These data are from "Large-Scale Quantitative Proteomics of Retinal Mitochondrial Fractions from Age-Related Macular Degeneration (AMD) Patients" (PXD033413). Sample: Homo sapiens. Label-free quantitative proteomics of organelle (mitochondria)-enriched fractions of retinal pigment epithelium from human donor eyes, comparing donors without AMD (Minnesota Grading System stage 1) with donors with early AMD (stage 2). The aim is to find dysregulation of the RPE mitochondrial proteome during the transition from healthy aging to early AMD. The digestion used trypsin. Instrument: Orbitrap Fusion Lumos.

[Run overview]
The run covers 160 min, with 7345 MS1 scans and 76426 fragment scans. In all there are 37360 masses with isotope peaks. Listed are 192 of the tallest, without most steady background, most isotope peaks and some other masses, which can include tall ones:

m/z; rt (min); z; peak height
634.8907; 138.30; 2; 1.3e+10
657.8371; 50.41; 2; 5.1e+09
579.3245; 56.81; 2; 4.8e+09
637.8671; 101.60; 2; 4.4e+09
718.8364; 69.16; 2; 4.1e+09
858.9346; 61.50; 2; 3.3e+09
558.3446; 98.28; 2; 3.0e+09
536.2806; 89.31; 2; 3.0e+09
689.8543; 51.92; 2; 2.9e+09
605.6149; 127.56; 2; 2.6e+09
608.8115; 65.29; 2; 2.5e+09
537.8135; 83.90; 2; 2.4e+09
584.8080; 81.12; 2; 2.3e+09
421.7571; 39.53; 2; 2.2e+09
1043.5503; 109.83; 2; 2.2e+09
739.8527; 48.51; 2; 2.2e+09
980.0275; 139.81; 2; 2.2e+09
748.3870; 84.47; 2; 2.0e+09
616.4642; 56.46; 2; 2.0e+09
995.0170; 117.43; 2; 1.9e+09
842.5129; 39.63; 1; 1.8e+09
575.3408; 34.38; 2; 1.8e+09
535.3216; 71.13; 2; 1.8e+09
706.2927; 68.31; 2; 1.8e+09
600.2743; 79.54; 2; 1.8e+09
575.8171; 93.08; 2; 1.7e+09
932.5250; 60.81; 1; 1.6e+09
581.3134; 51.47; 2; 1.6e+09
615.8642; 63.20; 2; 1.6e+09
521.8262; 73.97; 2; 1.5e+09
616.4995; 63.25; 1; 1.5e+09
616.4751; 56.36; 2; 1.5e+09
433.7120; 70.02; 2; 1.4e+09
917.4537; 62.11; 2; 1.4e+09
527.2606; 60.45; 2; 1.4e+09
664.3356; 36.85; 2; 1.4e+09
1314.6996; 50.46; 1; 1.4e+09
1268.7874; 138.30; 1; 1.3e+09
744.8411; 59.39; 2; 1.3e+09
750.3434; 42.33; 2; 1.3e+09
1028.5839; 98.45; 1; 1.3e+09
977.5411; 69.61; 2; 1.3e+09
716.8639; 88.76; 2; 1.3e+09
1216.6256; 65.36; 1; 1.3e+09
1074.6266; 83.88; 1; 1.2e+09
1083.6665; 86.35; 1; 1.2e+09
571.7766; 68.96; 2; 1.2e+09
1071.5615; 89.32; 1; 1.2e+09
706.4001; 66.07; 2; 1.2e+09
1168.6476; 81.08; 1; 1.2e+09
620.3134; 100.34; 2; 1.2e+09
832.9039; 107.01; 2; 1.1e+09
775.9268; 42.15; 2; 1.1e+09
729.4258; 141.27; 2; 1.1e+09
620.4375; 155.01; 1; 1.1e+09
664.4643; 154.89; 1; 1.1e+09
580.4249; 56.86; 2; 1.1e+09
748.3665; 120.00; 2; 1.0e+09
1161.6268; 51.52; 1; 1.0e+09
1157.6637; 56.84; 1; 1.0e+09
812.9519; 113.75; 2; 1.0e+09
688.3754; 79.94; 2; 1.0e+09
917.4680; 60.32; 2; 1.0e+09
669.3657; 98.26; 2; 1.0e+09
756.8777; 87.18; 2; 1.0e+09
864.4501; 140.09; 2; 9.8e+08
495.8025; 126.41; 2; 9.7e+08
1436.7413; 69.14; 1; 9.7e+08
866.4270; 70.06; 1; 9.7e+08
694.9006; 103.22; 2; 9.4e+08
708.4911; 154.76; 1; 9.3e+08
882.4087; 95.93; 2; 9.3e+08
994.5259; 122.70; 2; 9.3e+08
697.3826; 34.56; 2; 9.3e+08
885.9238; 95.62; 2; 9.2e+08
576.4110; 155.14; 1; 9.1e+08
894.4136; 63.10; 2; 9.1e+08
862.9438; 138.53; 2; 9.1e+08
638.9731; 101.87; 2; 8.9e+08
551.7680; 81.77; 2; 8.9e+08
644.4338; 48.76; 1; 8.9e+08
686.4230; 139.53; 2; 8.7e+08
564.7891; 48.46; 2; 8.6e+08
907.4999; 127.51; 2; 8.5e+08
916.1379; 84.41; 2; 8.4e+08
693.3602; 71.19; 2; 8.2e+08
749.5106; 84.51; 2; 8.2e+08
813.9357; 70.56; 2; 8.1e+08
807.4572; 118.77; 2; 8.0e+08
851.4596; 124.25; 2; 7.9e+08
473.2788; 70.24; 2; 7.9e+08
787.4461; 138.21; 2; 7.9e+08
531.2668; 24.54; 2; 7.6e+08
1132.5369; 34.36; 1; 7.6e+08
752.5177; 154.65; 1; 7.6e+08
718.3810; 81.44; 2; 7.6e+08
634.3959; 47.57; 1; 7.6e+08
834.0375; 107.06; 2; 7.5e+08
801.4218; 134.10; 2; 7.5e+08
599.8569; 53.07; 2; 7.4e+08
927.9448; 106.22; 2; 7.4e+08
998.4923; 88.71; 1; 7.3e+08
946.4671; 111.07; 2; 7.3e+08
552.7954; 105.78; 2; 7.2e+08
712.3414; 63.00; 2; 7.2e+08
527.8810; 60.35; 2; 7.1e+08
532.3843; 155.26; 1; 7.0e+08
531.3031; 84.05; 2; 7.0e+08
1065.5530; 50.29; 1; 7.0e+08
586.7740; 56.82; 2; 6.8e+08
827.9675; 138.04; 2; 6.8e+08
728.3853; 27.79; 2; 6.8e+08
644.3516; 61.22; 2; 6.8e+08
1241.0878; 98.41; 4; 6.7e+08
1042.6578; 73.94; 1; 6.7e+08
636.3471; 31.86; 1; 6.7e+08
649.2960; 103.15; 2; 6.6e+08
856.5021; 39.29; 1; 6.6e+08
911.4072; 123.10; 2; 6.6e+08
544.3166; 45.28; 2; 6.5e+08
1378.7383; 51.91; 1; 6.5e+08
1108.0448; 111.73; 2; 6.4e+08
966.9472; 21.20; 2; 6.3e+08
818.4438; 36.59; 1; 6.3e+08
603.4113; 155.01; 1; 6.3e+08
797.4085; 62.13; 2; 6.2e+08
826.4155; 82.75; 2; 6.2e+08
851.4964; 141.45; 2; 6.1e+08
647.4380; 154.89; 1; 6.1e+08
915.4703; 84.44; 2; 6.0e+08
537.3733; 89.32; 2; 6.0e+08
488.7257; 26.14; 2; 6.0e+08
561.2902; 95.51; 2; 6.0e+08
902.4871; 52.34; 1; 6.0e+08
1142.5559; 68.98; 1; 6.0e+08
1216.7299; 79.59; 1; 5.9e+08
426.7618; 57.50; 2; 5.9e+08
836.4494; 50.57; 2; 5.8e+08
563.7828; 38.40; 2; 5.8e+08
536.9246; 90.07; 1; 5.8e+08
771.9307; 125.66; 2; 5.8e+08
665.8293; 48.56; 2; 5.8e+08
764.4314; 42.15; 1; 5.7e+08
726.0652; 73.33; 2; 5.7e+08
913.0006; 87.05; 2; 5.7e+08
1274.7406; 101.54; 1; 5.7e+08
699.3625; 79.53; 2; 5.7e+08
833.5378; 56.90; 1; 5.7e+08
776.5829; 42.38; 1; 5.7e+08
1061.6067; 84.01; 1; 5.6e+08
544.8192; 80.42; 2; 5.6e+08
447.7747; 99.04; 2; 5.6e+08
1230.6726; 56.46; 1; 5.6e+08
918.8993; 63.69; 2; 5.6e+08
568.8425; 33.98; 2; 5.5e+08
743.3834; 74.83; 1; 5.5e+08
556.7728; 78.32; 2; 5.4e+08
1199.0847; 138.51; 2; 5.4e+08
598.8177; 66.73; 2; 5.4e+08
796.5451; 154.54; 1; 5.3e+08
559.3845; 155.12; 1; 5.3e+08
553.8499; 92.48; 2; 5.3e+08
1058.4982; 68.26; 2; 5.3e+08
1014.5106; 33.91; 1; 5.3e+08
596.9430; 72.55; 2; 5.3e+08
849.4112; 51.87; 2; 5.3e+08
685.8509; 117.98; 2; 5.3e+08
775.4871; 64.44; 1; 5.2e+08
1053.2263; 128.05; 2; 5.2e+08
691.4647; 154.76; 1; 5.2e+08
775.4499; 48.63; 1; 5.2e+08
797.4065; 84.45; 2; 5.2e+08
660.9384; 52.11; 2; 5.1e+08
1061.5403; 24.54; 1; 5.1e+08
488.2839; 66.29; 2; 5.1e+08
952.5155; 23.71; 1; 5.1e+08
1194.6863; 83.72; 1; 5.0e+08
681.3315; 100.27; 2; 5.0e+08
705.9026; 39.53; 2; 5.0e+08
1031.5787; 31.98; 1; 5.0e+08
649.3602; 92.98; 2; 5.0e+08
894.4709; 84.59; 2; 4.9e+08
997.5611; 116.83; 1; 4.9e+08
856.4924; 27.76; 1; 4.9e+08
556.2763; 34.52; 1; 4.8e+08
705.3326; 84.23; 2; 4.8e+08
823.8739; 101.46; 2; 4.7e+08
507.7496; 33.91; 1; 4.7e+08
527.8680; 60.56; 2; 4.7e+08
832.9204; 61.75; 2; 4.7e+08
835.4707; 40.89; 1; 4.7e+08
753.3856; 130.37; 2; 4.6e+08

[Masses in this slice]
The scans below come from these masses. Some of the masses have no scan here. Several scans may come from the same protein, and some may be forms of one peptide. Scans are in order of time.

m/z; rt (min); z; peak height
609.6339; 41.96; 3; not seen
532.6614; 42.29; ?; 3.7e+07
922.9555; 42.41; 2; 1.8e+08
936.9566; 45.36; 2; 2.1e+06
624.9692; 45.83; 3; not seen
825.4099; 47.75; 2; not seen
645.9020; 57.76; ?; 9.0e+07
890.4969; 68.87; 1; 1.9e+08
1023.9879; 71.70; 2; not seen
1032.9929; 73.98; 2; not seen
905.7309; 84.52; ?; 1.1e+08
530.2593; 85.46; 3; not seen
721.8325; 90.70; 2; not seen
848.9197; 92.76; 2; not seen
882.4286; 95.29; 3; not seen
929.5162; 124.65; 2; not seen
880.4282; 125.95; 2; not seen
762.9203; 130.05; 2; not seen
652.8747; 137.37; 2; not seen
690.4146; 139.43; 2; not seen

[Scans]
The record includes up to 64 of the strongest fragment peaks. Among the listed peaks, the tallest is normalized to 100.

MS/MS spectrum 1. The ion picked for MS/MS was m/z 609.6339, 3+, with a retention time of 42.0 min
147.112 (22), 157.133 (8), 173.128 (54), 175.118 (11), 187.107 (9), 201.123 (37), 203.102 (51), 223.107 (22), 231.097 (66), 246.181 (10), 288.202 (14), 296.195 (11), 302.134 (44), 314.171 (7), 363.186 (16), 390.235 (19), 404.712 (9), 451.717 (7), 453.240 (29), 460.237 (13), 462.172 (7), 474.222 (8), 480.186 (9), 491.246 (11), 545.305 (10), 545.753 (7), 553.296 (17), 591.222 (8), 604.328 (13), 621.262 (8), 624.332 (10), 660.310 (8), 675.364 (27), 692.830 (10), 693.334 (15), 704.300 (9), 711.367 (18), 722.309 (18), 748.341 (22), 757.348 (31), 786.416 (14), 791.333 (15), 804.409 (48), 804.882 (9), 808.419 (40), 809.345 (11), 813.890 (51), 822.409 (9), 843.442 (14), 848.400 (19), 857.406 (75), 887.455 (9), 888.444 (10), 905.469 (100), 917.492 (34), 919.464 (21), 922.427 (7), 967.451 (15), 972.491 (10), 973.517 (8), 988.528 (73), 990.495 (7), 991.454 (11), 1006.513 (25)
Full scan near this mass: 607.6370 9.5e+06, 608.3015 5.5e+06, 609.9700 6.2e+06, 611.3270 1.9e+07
Fragment assignments: 147.112 y1, 246.181 y2, 390.235 y4, 553.296 y5, 624.332 y6, 711.367 y7, 808.419 y8, 404.712 y8²⁺, 905.469 y9, 453.240 y9²⁺, 1006.513 y10, 692.830 y14²⁺, 757.348 y15²⁺, 813.890 y16²⁺, 857.406 y17²⁺, 201.123 b2, 922.427 b9, 187.107 y4-NH3²⁺, 887.455 y9-H2O, 888.444 y9-NH3, 748.341 y15-H2O²⁺, 804.882 y16-H2O²⁺, 848.400 y17-H2O²⁺, 296.195 b3-H2O, 173.128 a2, 693.334 y14²⁺ 13C
Rank 1: LSLEGD[Dehydrated]HSTPPSAYGSVK
How sure: likely
Could also be: LSLEGDHS[Dehydrated]TPPSAYGSVK (long shot)

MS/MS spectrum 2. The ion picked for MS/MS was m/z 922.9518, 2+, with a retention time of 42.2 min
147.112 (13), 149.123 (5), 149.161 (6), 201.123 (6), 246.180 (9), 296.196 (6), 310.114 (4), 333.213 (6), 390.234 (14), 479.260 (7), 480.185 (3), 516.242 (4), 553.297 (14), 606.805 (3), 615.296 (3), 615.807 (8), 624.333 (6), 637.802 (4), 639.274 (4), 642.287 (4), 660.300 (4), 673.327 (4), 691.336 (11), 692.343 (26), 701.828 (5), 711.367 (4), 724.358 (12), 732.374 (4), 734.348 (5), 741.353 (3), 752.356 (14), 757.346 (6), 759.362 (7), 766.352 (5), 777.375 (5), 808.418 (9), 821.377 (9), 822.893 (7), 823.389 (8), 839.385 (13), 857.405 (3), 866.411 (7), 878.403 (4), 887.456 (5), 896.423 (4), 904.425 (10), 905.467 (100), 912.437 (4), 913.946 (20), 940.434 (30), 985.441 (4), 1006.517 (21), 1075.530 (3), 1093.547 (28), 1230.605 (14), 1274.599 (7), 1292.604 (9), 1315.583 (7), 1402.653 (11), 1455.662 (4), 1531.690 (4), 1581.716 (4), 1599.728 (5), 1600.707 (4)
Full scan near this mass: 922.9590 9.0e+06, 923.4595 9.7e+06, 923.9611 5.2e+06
Fragment assignments: 147.112 y1, 246.180 y2, 333.213 y3, 390.234 y4, 553.297 y5, 624.333 y6, 711.367 y7, 808.418 y8, 905.467 y9, 1006.517 y10, 1093.547 y11, 1230.605 y12, 615.807 y12²⁺, 673.327 y13²⁺, 1402.653 y14, 701.828 y14²⁺, 1531.690 y15, 766.352 y15²⁺, 822.893 y16²⁺, 866.411 y17²⁺, 201.123 b2, 615.296 b6, 752.356 b7, 839.385 b8, 940.434 b9, 1292.604 b13, 1455.662 b14, 1599.728 b16, 887.456 y9-H2O, 1075.530 y11-H2O, 606.805 y12-H2O²⁺, 757.346 y15-H2O²⁺, 857.405 y17-H2O²⁺, 296.196 b3-H2O, 734.348 b7-H2O, 821.377 b8-H2O, 1274.599 b13-H2O, 637.802 b13-H2O²⁺, 1581.716 b16-H2O, 724.358 a7, 912.437 a9, 913.946 p-H2O²⁺, 310.114 int. GDH, 516.242 int. PPSAY, 823.389 y16²⁺ 13C
Rank 1: LSLEGDHSTPPSAYGSVK
How sure: near certain

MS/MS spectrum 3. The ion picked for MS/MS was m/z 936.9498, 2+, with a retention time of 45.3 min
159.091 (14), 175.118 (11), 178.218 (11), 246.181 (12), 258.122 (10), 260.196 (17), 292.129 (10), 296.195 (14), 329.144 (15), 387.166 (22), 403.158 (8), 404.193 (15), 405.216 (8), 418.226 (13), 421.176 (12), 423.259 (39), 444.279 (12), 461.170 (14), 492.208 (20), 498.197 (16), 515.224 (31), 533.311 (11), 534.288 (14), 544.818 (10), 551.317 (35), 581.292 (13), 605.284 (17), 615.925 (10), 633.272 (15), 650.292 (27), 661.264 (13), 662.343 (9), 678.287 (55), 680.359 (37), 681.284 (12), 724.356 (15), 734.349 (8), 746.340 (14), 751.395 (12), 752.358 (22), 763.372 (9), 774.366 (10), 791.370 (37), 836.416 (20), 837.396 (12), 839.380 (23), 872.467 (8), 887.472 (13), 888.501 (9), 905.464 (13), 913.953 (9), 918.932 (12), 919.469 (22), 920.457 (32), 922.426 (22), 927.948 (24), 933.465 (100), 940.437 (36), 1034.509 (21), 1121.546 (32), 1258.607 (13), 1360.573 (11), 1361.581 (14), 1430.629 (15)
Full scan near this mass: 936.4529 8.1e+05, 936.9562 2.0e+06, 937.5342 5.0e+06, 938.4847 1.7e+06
Relative to scan 2, the neutral mass is about 28.00 Da heavier. Recurring here: scan 2's b7, b8, b9 and y2. Shifted by that mass: scan 2's y4 to 418.226, y5 to 581.292, y8 to 836.416, y9 to 933.465, y10 to 1034.509.
Fragment assignments: 246.181 y2, 418.226 y4, 581.292 y5, 836.416 y8, 933.465 y9, 1034.509 y10, 1121.546 y11, 1258.607 y12, 752.358 b7, 839.380 b8, 940.437 b9, 296.195 b3-H2O, 734.349 b7-H2O, 922.426 b9-H2O, 724.356 a7, 927.948 p-H2O²⁺, 292.129 int. AYG
Rank 1: LSLEGDHSTPPSAYGS[Formyl]VK
How sure: very likely

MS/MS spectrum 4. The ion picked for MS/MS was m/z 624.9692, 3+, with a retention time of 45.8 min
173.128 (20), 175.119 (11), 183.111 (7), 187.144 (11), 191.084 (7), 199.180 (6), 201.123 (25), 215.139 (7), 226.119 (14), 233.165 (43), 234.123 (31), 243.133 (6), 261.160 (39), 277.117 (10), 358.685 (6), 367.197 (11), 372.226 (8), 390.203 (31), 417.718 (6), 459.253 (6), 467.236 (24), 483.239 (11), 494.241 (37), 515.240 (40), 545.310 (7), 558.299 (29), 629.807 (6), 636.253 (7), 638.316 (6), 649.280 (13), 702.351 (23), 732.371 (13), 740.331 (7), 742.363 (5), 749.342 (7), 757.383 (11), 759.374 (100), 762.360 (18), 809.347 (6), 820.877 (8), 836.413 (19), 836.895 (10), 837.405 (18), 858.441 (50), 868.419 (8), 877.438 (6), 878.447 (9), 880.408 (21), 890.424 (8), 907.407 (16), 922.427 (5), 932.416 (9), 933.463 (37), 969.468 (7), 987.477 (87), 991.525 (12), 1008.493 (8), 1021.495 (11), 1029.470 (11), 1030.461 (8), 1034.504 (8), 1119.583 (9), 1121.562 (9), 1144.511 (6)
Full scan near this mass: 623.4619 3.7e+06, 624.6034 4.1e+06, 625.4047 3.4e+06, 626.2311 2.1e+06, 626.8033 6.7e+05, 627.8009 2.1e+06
Fragment assignments: 836.413 y8, 933.463 y9, 467.236 y9²⁺, 1034.504 y10, 1121.562 y11, 629.807 y12²⁺, 836.895 y16²⁺, 880.408 y17²⁺, 201.123 b2, 372.226 y4-H2O, 183.111 b2-H2O, 922.427 b9-H2O, 173.128 a2
Rank 1: LSLEGDHSTPPS[Formyl]AYGSVK
How sure: long shot
Could also be: LSLEGDHSTPPSAYGS[Formyl]VK (long shot)

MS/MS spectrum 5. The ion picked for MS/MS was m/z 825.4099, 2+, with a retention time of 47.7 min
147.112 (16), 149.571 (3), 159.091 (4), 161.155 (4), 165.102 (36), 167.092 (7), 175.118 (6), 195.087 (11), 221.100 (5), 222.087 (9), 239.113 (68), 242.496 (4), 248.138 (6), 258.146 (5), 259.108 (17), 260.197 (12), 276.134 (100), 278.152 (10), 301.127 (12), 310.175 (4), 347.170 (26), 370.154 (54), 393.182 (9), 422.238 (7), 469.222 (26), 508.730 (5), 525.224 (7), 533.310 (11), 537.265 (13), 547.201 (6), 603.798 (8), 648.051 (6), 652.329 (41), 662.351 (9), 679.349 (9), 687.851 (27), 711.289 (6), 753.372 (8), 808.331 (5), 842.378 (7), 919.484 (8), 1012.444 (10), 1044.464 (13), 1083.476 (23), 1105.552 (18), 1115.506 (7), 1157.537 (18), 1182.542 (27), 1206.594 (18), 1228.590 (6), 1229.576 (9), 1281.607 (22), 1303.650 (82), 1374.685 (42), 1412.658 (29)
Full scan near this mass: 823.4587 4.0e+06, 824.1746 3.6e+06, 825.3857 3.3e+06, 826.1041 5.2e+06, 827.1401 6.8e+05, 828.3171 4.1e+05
Fragment assignments: 147.112 y1, 260.197 y2, 533.310 y4, 662.351 y5, 919.484 y7, 1105.552 y9, 1206.594 y10, 603.798 y10²⁺, 1303.650 y11, 652.329 y11²⁺, 1374.685 y12, 687.851 y12²⁺, 276.134 b2, 347.170 b3, 259.108 b2-NH3, 248.138 a2, 258.146 int. EK, 159.091 W immonium
Rank 1: FQAPTGEEKESWIK
How sure: near certain
Likely interfering peptide: THMVVANTMEDFQK, 2+, precursor 825.88. Ions: 239.113 b2, 370.154 b3, 422.238 y3, 469.222 b4, 537.265 y4, 753.372 b7, 1012.444 y8, 1083.476 y9, 1182.542 y10, 1281.607 y11, 1412.658 y12

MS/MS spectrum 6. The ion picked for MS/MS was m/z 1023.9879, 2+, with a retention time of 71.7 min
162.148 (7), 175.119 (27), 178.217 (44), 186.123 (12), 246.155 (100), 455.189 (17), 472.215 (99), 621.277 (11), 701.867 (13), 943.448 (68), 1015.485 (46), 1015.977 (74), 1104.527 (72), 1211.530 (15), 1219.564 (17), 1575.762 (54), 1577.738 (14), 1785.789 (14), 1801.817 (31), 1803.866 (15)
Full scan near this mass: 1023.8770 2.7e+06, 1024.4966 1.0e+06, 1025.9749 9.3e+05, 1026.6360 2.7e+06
Fragment assignments: 175.119 y1, 246.155 y2, 1104.527 y9, 1219.564 y10, 1575.762 y14, 472.215 b4, 943.448 b9, 1801.817 b16, 455.189 b4-NH3, 1015.485 p-NH3²⁺
Rank 1: RAEDGSVIDYELID[Dehydrated]QDAR
How sure: long shot
Could also be: RAEDGSVIDYELIDQD[Dehydrated]AR (long shot)

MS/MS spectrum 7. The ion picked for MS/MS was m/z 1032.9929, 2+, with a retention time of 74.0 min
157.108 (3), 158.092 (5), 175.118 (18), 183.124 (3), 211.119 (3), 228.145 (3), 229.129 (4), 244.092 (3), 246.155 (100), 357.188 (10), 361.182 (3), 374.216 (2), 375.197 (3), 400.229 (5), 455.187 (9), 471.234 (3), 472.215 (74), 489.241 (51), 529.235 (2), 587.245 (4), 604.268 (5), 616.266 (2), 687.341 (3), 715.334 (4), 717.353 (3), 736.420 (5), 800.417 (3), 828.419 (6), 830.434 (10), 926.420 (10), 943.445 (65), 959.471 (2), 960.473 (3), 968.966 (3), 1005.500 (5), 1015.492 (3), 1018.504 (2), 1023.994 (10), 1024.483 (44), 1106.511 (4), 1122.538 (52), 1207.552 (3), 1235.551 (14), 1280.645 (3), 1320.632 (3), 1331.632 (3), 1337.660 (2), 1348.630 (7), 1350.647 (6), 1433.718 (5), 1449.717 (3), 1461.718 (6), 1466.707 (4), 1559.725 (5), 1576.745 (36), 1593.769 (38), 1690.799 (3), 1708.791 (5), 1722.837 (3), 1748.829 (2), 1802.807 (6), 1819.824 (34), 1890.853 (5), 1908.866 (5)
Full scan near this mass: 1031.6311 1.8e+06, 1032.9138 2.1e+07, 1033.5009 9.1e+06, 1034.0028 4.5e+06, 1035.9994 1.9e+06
Fragment assignments: 175.118 y1, 246.155 y2, 361.182 y3, 489.241 y4, 604.268 y5, 717.353 y6, 830.434 y7, 959.471 y8, 1122.538 y9, 1350.647 y11, 1449.717 y12, 1593.769 y14, 1708.791 y15, 1908.866 y17, 228.145 b2, 357.188 b3, 472.215 b4, 529.235 b5, 616.266 b6, 715.334 b7, 828.419 b8, 943.445 b9, 1106.511 b10, 1235.551 b11, 1348.630 b12, 1461.718 b13, 1576.745 b14, 1819.824 b16, 1890.853 b17, 157.108 y1-H2O, 158.092 y1-NH3, 229.129 y2-NH3, 471.234 y4-H2O, 587.245 y5-NH3, 1690.799 y15-H2O, 211.119 b2-NH3, 455.187 b4-NH3, 926.420 b9-NH3, 1559.725 b14-NH3, 1802.807 b16-NH3, 687.341 a7, 1207.552 a11, 1320.632 a12, 1433.718 a13, 1023.994 p-H2O²⁺, 1024.483 p-NH3²⁺, 244.092 int. DQ
Rank 1: RAEDGSVIDYELIDQDAR
How sure: near certain

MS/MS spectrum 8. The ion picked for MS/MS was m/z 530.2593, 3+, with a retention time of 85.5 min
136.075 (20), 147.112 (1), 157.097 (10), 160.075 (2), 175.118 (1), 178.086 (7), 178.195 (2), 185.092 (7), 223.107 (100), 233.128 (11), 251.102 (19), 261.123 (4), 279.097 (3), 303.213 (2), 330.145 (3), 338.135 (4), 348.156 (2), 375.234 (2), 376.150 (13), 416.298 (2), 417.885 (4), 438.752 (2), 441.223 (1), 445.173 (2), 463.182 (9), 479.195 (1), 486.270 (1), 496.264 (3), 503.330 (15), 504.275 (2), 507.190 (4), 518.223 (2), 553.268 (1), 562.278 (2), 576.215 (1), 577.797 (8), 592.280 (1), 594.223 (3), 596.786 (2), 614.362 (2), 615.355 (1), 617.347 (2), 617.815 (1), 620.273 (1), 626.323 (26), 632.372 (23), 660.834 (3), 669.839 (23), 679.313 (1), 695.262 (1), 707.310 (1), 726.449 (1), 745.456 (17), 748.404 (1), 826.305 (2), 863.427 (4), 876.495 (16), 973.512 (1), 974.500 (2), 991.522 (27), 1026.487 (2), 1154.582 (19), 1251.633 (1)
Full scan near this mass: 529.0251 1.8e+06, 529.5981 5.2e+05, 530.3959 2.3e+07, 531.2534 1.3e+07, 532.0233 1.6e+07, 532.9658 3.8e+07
Fragment assignments: 147.112 y1, 303.213 y2, 416.298 y3, 503.330 y4, 632.372 y5, 745.456 y6, 876.495 y7, 438.752 y7²⁺, 991.522 y8, 496.264 y8²⁺, 1154.582 y9, 577.797 y9²⁺, 1251.633 y10, 626.323 y10²⁺, 417.885 y10³⁺, 669.839 y11²⁺, 251.102 b2, 338.135 b3, 614.362 y5-H2O, 973.512 y8-H2O, 974.500 y8-NH3, 617.815 y10-NH3²⁺, 660.834 y11-H2O²⁺, 695.262 b6-H2O, 826.305 b7-H2O, 223.107 a2, 157.097 int. SP-CO, 185.092 int. SP, 233.128 int. PY-CO, 261.123 int. PY, 279.097 int. YD, 330.145 int. YSP-H2O, 348.156 int. YSP, 376.150 int. PYD, 463.182 int. SPYD, 507.190 int. PYDM, 620.273 int. PYDML, 136.075 Y immonium
Rank 1: SYSPYDMLESIRK
How sure: near certain

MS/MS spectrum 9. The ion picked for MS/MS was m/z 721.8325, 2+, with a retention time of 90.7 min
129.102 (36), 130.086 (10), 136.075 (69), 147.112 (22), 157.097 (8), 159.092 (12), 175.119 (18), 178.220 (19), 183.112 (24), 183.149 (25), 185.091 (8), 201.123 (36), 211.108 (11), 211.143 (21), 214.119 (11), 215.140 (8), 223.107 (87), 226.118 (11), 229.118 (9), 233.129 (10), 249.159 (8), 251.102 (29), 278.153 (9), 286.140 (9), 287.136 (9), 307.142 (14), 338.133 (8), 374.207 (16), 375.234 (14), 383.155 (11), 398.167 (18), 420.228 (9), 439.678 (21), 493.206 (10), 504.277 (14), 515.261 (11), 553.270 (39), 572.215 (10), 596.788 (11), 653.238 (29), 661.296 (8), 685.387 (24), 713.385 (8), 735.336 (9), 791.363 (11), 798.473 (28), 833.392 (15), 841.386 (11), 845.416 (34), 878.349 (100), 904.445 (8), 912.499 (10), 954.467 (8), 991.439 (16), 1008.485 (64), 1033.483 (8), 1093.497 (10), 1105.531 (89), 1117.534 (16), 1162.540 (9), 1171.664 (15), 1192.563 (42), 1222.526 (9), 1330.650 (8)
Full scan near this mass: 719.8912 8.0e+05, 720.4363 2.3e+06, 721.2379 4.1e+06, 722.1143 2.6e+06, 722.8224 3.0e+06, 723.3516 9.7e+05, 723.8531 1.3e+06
Compared with scan 8, the neutral mass is about 146.11 Da lighter. The peaks in common include scan 8's b2 and b3. Shifted by that mass, divided by the ion's charge: scan 8's y8 to 845.416 (y7 here), y9 to 1008.485 (y8 here), y10 to 1105.531 (y9 here), y10²⁺ to 553.270 (y9²⁺ here), y11²⁺ to 596.788 (y10²⁺ here).
Fragment assignments: 175.119 y1, 375.234 y3, 504.277 y4, 845.416 y7, 1008.485 y8, 1105.531 y9, 553.270 y9²⁺, 1192.563 y10, 596.788 y10²⁺, 251.102 b2, 338.133 b3, 223.107 a2, 157.097 int. SP-CO, 183.112 int. SI-H2O, 185.091 int. SP, 201.123 int. SI, 136.075 Y immonium
Rank 1: SYSPYD[Dehydrated]MLESIR
How sure: very likely

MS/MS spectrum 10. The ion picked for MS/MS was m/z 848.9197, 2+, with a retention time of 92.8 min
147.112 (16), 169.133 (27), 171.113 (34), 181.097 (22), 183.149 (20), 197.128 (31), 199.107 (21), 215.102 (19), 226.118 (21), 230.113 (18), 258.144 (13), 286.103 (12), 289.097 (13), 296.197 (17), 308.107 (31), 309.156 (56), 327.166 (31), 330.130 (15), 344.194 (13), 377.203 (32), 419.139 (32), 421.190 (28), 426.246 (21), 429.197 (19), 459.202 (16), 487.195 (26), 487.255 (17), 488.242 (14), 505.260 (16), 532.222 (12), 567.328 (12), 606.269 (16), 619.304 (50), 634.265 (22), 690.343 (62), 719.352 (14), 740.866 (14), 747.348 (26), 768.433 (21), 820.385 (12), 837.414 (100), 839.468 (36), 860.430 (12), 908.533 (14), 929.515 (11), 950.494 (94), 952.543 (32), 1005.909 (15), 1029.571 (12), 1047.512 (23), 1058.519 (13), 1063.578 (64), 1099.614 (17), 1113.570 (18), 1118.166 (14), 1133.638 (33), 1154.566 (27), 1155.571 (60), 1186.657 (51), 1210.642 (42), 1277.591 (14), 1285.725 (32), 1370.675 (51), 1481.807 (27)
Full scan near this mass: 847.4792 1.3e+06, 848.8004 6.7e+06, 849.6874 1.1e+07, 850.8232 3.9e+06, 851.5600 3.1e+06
Fragment assignments: 147.112 y1, 377.203 y3, 505.260 y4, 619.304 y5, 690.343 y6, 837.414 y7, 950.494 y8, 1063.578 y9, 1210.642 y10, 1370.675 y11, 199.107 b2, 327.166 b3, 487.195 b4, 634.265 b5, 747.348 b6, 860.430 b7, 258.144 y2-H2O, 487.255 y4-H2O, 820.385 y7-NH3, 740.866 y12-H2O²⁺, 181.097 b2-H2O, 309.156 b3-H2O, 171.113 a2, 459.202 a4, 606.269 a5, 719.352 a6, 230.113 int. TQ, 289.097 int. QC[Carbamidomethyl], 308.107 int. C[Carbamidomethyl]F, 421.190 int. C[Carbamidomethyl]FL
Rank 1: PTQC[Carbamidomethyl]FLLFANQTEK
How sure: near certain

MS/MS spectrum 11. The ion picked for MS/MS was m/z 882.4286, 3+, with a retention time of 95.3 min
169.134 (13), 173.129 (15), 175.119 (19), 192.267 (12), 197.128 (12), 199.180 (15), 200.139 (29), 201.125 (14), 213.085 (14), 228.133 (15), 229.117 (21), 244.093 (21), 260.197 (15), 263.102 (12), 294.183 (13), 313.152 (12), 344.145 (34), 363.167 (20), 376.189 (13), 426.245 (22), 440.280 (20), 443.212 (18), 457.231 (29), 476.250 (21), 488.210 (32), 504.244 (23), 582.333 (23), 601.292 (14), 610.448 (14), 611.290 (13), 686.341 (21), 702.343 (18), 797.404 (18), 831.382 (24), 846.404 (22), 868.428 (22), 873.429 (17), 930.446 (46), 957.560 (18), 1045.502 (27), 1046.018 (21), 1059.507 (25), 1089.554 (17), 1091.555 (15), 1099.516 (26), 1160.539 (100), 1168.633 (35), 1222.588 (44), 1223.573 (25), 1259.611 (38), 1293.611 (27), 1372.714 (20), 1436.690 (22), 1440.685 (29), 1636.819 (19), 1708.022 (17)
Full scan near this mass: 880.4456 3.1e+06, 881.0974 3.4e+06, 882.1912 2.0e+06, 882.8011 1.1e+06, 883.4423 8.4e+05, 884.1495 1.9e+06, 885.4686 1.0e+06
Fragment assignments: 175.119 y1, 601.292 y5, 1222.588 y11, 1293.611 y12, 1440.685 y13, 1636.819 y15, 1045.502 y20²⁺, 229.117 b2, 457.231 b4, 930.446 y18-H2O²⁺, 201.125 a2, 294.183 int. PPV, 344.145 int. DLD, 443.212 int. DLDV
Rank 1: LDLDVPDSGPPVFAPSNHVSEAQ[Deamidated]PR
How sure: toss-up
Could also be: LDLDVPDSGPPVFAPSN[Deamidated]HVSEAQPR (long shot)

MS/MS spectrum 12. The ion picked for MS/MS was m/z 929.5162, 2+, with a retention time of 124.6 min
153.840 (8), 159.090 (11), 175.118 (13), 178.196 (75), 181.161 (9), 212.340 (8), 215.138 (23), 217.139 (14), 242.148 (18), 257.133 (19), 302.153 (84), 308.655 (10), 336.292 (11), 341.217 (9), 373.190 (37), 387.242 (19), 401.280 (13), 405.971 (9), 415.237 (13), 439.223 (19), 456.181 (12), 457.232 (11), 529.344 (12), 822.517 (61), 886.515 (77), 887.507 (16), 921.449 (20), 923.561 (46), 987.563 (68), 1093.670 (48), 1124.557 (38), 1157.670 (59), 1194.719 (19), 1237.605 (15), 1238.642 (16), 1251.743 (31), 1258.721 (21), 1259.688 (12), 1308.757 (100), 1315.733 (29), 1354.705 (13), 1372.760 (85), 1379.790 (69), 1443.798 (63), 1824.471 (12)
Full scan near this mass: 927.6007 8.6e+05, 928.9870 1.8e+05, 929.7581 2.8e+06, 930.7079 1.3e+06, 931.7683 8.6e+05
Fragment assignments: 175.118 y1, 529.344 y4, 886.515 y7, 987.563 y8, 1157.670 y10, 1258.721 y11, 1315.733 y12, 1372.760 y13, 1443.798 y14, 302.153 b3, 415.237 b4, 822.517 y7-CH4SO, 923.561 y8-CH4SO, 1093.670 y10-CH4SO, 1194.719 y11-CH4SO, 1251.743 y12-CH4SO, 1308.757 y13-CH4SO, 1379.790 y14-CH4SO, 387.242 a4, 242.148 int. IAG, 373.190 int. GMIA
Rank 1: LGMIAGGTGITPM[Oxidation]LQLIR
How sure: near certain

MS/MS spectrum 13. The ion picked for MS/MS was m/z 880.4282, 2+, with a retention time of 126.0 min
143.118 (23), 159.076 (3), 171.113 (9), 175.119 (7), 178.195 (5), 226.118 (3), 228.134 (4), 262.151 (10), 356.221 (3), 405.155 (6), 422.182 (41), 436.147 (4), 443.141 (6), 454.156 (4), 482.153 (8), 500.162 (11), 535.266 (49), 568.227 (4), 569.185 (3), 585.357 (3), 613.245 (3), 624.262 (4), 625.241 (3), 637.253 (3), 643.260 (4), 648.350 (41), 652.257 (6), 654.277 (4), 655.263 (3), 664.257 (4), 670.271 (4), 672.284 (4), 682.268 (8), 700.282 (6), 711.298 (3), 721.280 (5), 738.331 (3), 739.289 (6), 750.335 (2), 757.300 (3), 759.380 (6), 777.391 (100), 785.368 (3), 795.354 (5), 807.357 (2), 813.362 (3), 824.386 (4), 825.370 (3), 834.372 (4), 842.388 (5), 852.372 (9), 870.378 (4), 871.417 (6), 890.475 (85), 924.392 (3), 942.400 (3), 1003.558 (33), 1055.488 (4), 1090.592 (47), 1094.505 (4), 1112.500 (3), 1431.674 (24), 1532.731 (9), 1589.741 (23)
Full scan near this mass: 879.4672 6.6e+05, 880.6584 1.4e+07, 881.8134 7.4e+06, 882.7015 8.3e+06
Fragment assignments: 175.119 y1, 262.151 y2, 422.182 y3, 535.266 y4, 648.350 y5, 777.391 y6, 890.475 y7, 1003.558 y8, 1090.592 y9, 1431.674 y12, 1532.731 y13, 1589.741 y14, 171.113 b2, 228.134 b3, 670.271 b7, 757.300 b8, 870.378 b9, 1112.500 b11, 405.155 y3-NH3, 759.380 y6-H2O, 652.257 b7-H2O, 739.289 b8-H2O, 852.372 b9-H2O, 1094.505 b11-H2O, 143.118 a2, 842.388 a9, 871.417 p-H2O²⁺, 159.076 int. GT, 443.141 int. TD[Dehydrated]ED
Rank 1: GLGTD[Dehydrated]EDSLIEIIC[Carbamidomethyl]SR
How sure: toss-up
Could also be: GLGTDED[Dehydrated]SLIEIIC[Carbamidomethyl]SR (toss-up); GLGTDE[Dehydrated]DSLIEIIC[Carbamidomethyl]SR (long shot)

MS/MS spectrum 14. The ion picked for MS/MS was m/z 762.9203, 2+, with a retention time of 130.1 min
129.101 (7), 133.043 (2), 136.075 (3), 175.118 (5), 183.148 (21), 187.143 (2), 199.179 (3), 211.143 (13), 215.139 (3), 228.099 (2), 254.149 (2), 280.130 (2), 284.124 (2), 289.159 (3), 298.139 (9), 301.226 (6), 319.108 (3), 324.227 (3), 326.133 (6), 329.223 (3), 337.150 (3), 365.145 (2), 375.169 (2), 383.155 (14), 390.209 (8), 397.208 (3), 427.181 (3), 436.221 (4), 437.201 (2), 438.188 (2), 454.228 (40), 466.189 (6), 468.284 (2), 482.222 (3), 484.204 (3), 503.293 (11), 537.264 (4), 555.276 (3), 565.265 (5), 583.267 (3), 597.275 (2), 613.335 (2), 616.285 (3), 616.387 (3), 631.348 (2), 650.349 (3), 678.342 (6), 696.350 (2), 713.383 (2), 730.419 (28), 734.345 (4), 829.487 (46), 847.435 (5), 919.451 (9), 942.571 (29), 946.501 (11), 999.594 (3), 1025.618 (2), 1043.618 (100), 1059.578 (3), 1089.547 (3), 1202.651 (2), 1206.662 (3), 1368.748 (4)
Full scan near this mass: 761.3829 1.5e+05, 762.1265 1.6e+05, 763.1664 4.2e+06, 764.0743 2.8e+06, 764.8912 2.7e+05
Fragment assignments: 175.118 y1, 289.159 y2, 390.209 y3, 503.293 y4, 730.419 y6, 829.487 y7, 942.571 y8, 1043.618 y9, 1368.748 y12, 383.155 b4, 482.222 b5, 583.267 b6, 696.350 b7, 713.383 y6-NH3, 1025.618 y9-H2O, 365.145 b4-H2O, 565.265 b6-H2O, 678.342 b7-H2O, 129.101 a2, 454.228 a5, 555.276 a6, 187.143 int. TI-CO, 215.139 int. TI, 326.133 int. VD[Dehydrated]E, 427.181 int. D[Dehydrated]EVT
Rank 1: GVD[Dehydrated]EVTIVNILTNR
How sure: likely
Could also be: GVDE[Dehydrated]VTIVNILTNR (long shot)

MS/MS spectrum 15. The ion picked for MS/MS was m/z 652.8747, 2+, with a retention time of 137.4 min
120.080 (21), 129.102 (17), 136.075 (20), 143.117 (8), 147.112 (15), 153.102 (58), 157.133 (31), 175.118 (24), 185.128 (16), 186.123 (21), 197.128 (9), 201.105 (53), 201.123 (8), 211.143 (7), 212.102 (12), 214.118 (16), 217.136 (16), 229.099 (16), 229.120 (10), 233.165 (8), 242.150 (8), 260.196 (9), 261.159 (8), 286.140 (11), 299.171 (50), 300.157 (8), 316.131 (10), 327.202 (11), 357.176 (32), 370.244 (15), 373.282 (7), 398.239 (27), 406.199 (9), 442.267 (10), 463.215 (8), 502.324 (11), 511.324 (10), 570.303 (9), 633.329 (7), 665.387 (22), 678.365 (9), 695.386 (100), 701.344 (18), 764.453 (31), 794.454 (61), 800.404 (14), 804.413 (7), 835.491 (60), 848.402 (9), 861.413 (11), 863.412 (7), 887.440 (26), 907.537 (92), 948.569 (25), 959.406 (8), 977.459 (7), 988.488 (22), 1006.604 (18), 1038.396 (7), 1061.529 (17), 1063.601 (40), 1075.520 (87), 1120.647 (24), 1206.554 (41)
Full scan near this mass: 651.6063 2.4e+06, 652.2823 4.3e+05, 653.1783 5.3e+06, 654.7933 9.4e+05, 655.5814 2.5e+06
Fragment assignments: 147.112 y1, 260.196 y2, 373.282 y3, 502.324 y4, 665.387 y5, 764.453 y6, 835.491 y7, 948.569 y8, 1063.601 y9, 242.150 b3, 357.176 b4, 129.102 y1-H2O, 136.075 Y immonium
Rank 1: AGIDLAVYELLK
How sure: near certain

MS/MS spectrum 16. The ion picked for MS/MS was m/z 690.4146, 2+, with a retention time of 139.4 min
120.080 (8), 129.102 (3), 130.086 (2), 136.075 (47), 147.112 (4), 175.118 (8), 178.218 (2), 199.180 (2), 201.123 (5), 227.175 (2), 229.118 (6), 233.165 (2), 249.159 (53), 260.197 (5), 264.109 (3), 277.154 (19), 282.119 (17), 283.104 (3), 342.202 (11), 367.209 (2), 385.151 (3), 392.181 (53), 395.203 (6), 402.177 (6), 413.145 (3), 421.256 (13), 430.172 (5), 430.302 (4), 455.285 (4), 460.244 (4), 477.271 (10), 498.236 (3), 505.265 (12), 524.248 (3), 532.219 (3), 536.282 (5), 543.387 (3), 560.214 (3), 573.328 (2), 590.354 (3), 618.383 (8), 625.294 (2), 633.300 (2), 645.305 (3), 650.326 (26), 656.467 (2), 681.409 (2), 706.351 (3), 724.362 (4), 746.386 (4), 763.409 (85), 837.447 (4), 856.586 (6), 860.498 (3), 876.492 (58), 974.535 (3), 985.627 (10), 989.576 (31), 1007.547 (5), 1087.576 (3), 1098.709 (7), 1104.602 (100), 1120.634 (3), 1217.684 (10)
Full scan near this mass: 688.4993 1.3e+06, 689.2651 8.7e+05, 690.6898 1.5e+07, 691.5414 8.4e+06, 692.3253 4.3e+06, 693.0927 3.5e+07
Fragment assignments: 147.112 y1, 260.197 y2, 430.302 y4, 543.387 y5, 656.467 y6, 856.586 y8, 985.627 y9, 1098.709 y10, 618.383 y11²⁺, 282.119 b3, 395.203 b4, 524.248 b5, 625.294 b6, 724.362 b7, 837.447 b8, 1007.547 b10, 1120.634 b11, 129.102 y1-H2O, 130.086 y1-NH3, 264.109 b3-H2O, 706.351 b7-H2O, 367.209 a4, 681.409 p-H2O²⁺
Rank 1: SGHLETVILGLLK
How sure: very likely

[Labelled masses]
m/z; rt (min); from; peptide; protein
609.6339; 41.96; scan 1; LSLEGD[Dehydrated]HSTPPSAYGSVK (site uncertain); ANXA2 (or a close relative)
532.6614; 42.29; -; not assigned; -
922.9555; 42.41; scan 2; LSLEGDHSTPPSAYGSVK; ANXA2 (or a close relative)
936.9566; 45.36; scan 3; LSLEGDHSTPPSAYGS[Formyl]VK; ANXA2 (or a close relative)
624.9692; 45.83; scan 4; LSLEGDHSTPPS[Formyl]AYGSVK (only a guess); ANXA2 (or a close relative), if the peptide is right
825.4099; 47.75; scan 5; FQAPTGEEKESWIK; PLEKHO2
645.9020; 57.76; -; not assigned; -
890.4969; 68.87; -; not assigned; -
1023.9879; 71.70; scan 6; RAEDGSVIDYELID[Dehydrated]QDAR (only a guess); ANXA2, if the peptide is right
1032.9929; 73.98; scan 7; RAEDGSVIDYELIDQDAR; ANXA2
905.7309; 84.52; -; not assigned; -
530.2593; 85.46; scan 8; SYSPYDMLESIRK; ANXA2 (or a close relative)
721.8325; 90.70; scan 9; SYSPYD[Dehydrated]MLESIR; ANXA2 (or a close relative)
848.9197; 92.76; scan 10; PTQC[Carbamidomethyl]FLLFANQTEK; CYB5R1
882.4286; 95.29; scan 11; LDLDVPDSGPPVFAPSNHVSEAQ[Deamidated]PR (site uncertain); PLEKHO2
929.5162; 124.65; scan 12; LGMIAGGTGITPM[Oxidation]LQLIR; CYB5R1 (or a close relative)
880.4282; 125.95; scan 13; GLGTD[Dehydrated]EDSLIEIIC[Carbamidomethyl]SR (site uncertain); ANXA2 (or a close relative)
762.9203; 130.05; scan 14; GVD[Dehydrated]EVTIVNILTNR (site uncertain); ANXA2
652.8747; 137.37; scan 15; AGIDLAVYELLK; SLC25A24
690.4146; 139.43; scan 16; SGHLETVILGLLK; ANXA2 (or a close relative)

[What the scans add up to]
- Scans 1, 2, 3, 7, 8, 9, 13, 14 and 16: 7 peptides of Annexin A2 (ANXA2, P07355). These scans cover residues 11-28, 50-63, 92-104, 120-135, 179-196 and 234-246 of its 339 residues. 5 of the peptides could also come from a close relative. Scans 4 and 6 may belong here too.
- Scans 5 and 11: 2 peptides of Pleckstrin homology domain-containing family O member 2 (PLEKHO2, Q8TD55). These scans cover residues 99-112 and 173-197 of its 490 residues.
- Scans 10 and 12: 2 peptides of NADH-cytochrome b5 reductase 1 (CYB5R1, Q9UHQ9). These scans cover residues 179-196 and 205-218 of its 305 residues. 1 of the peptides could also come from a close relative.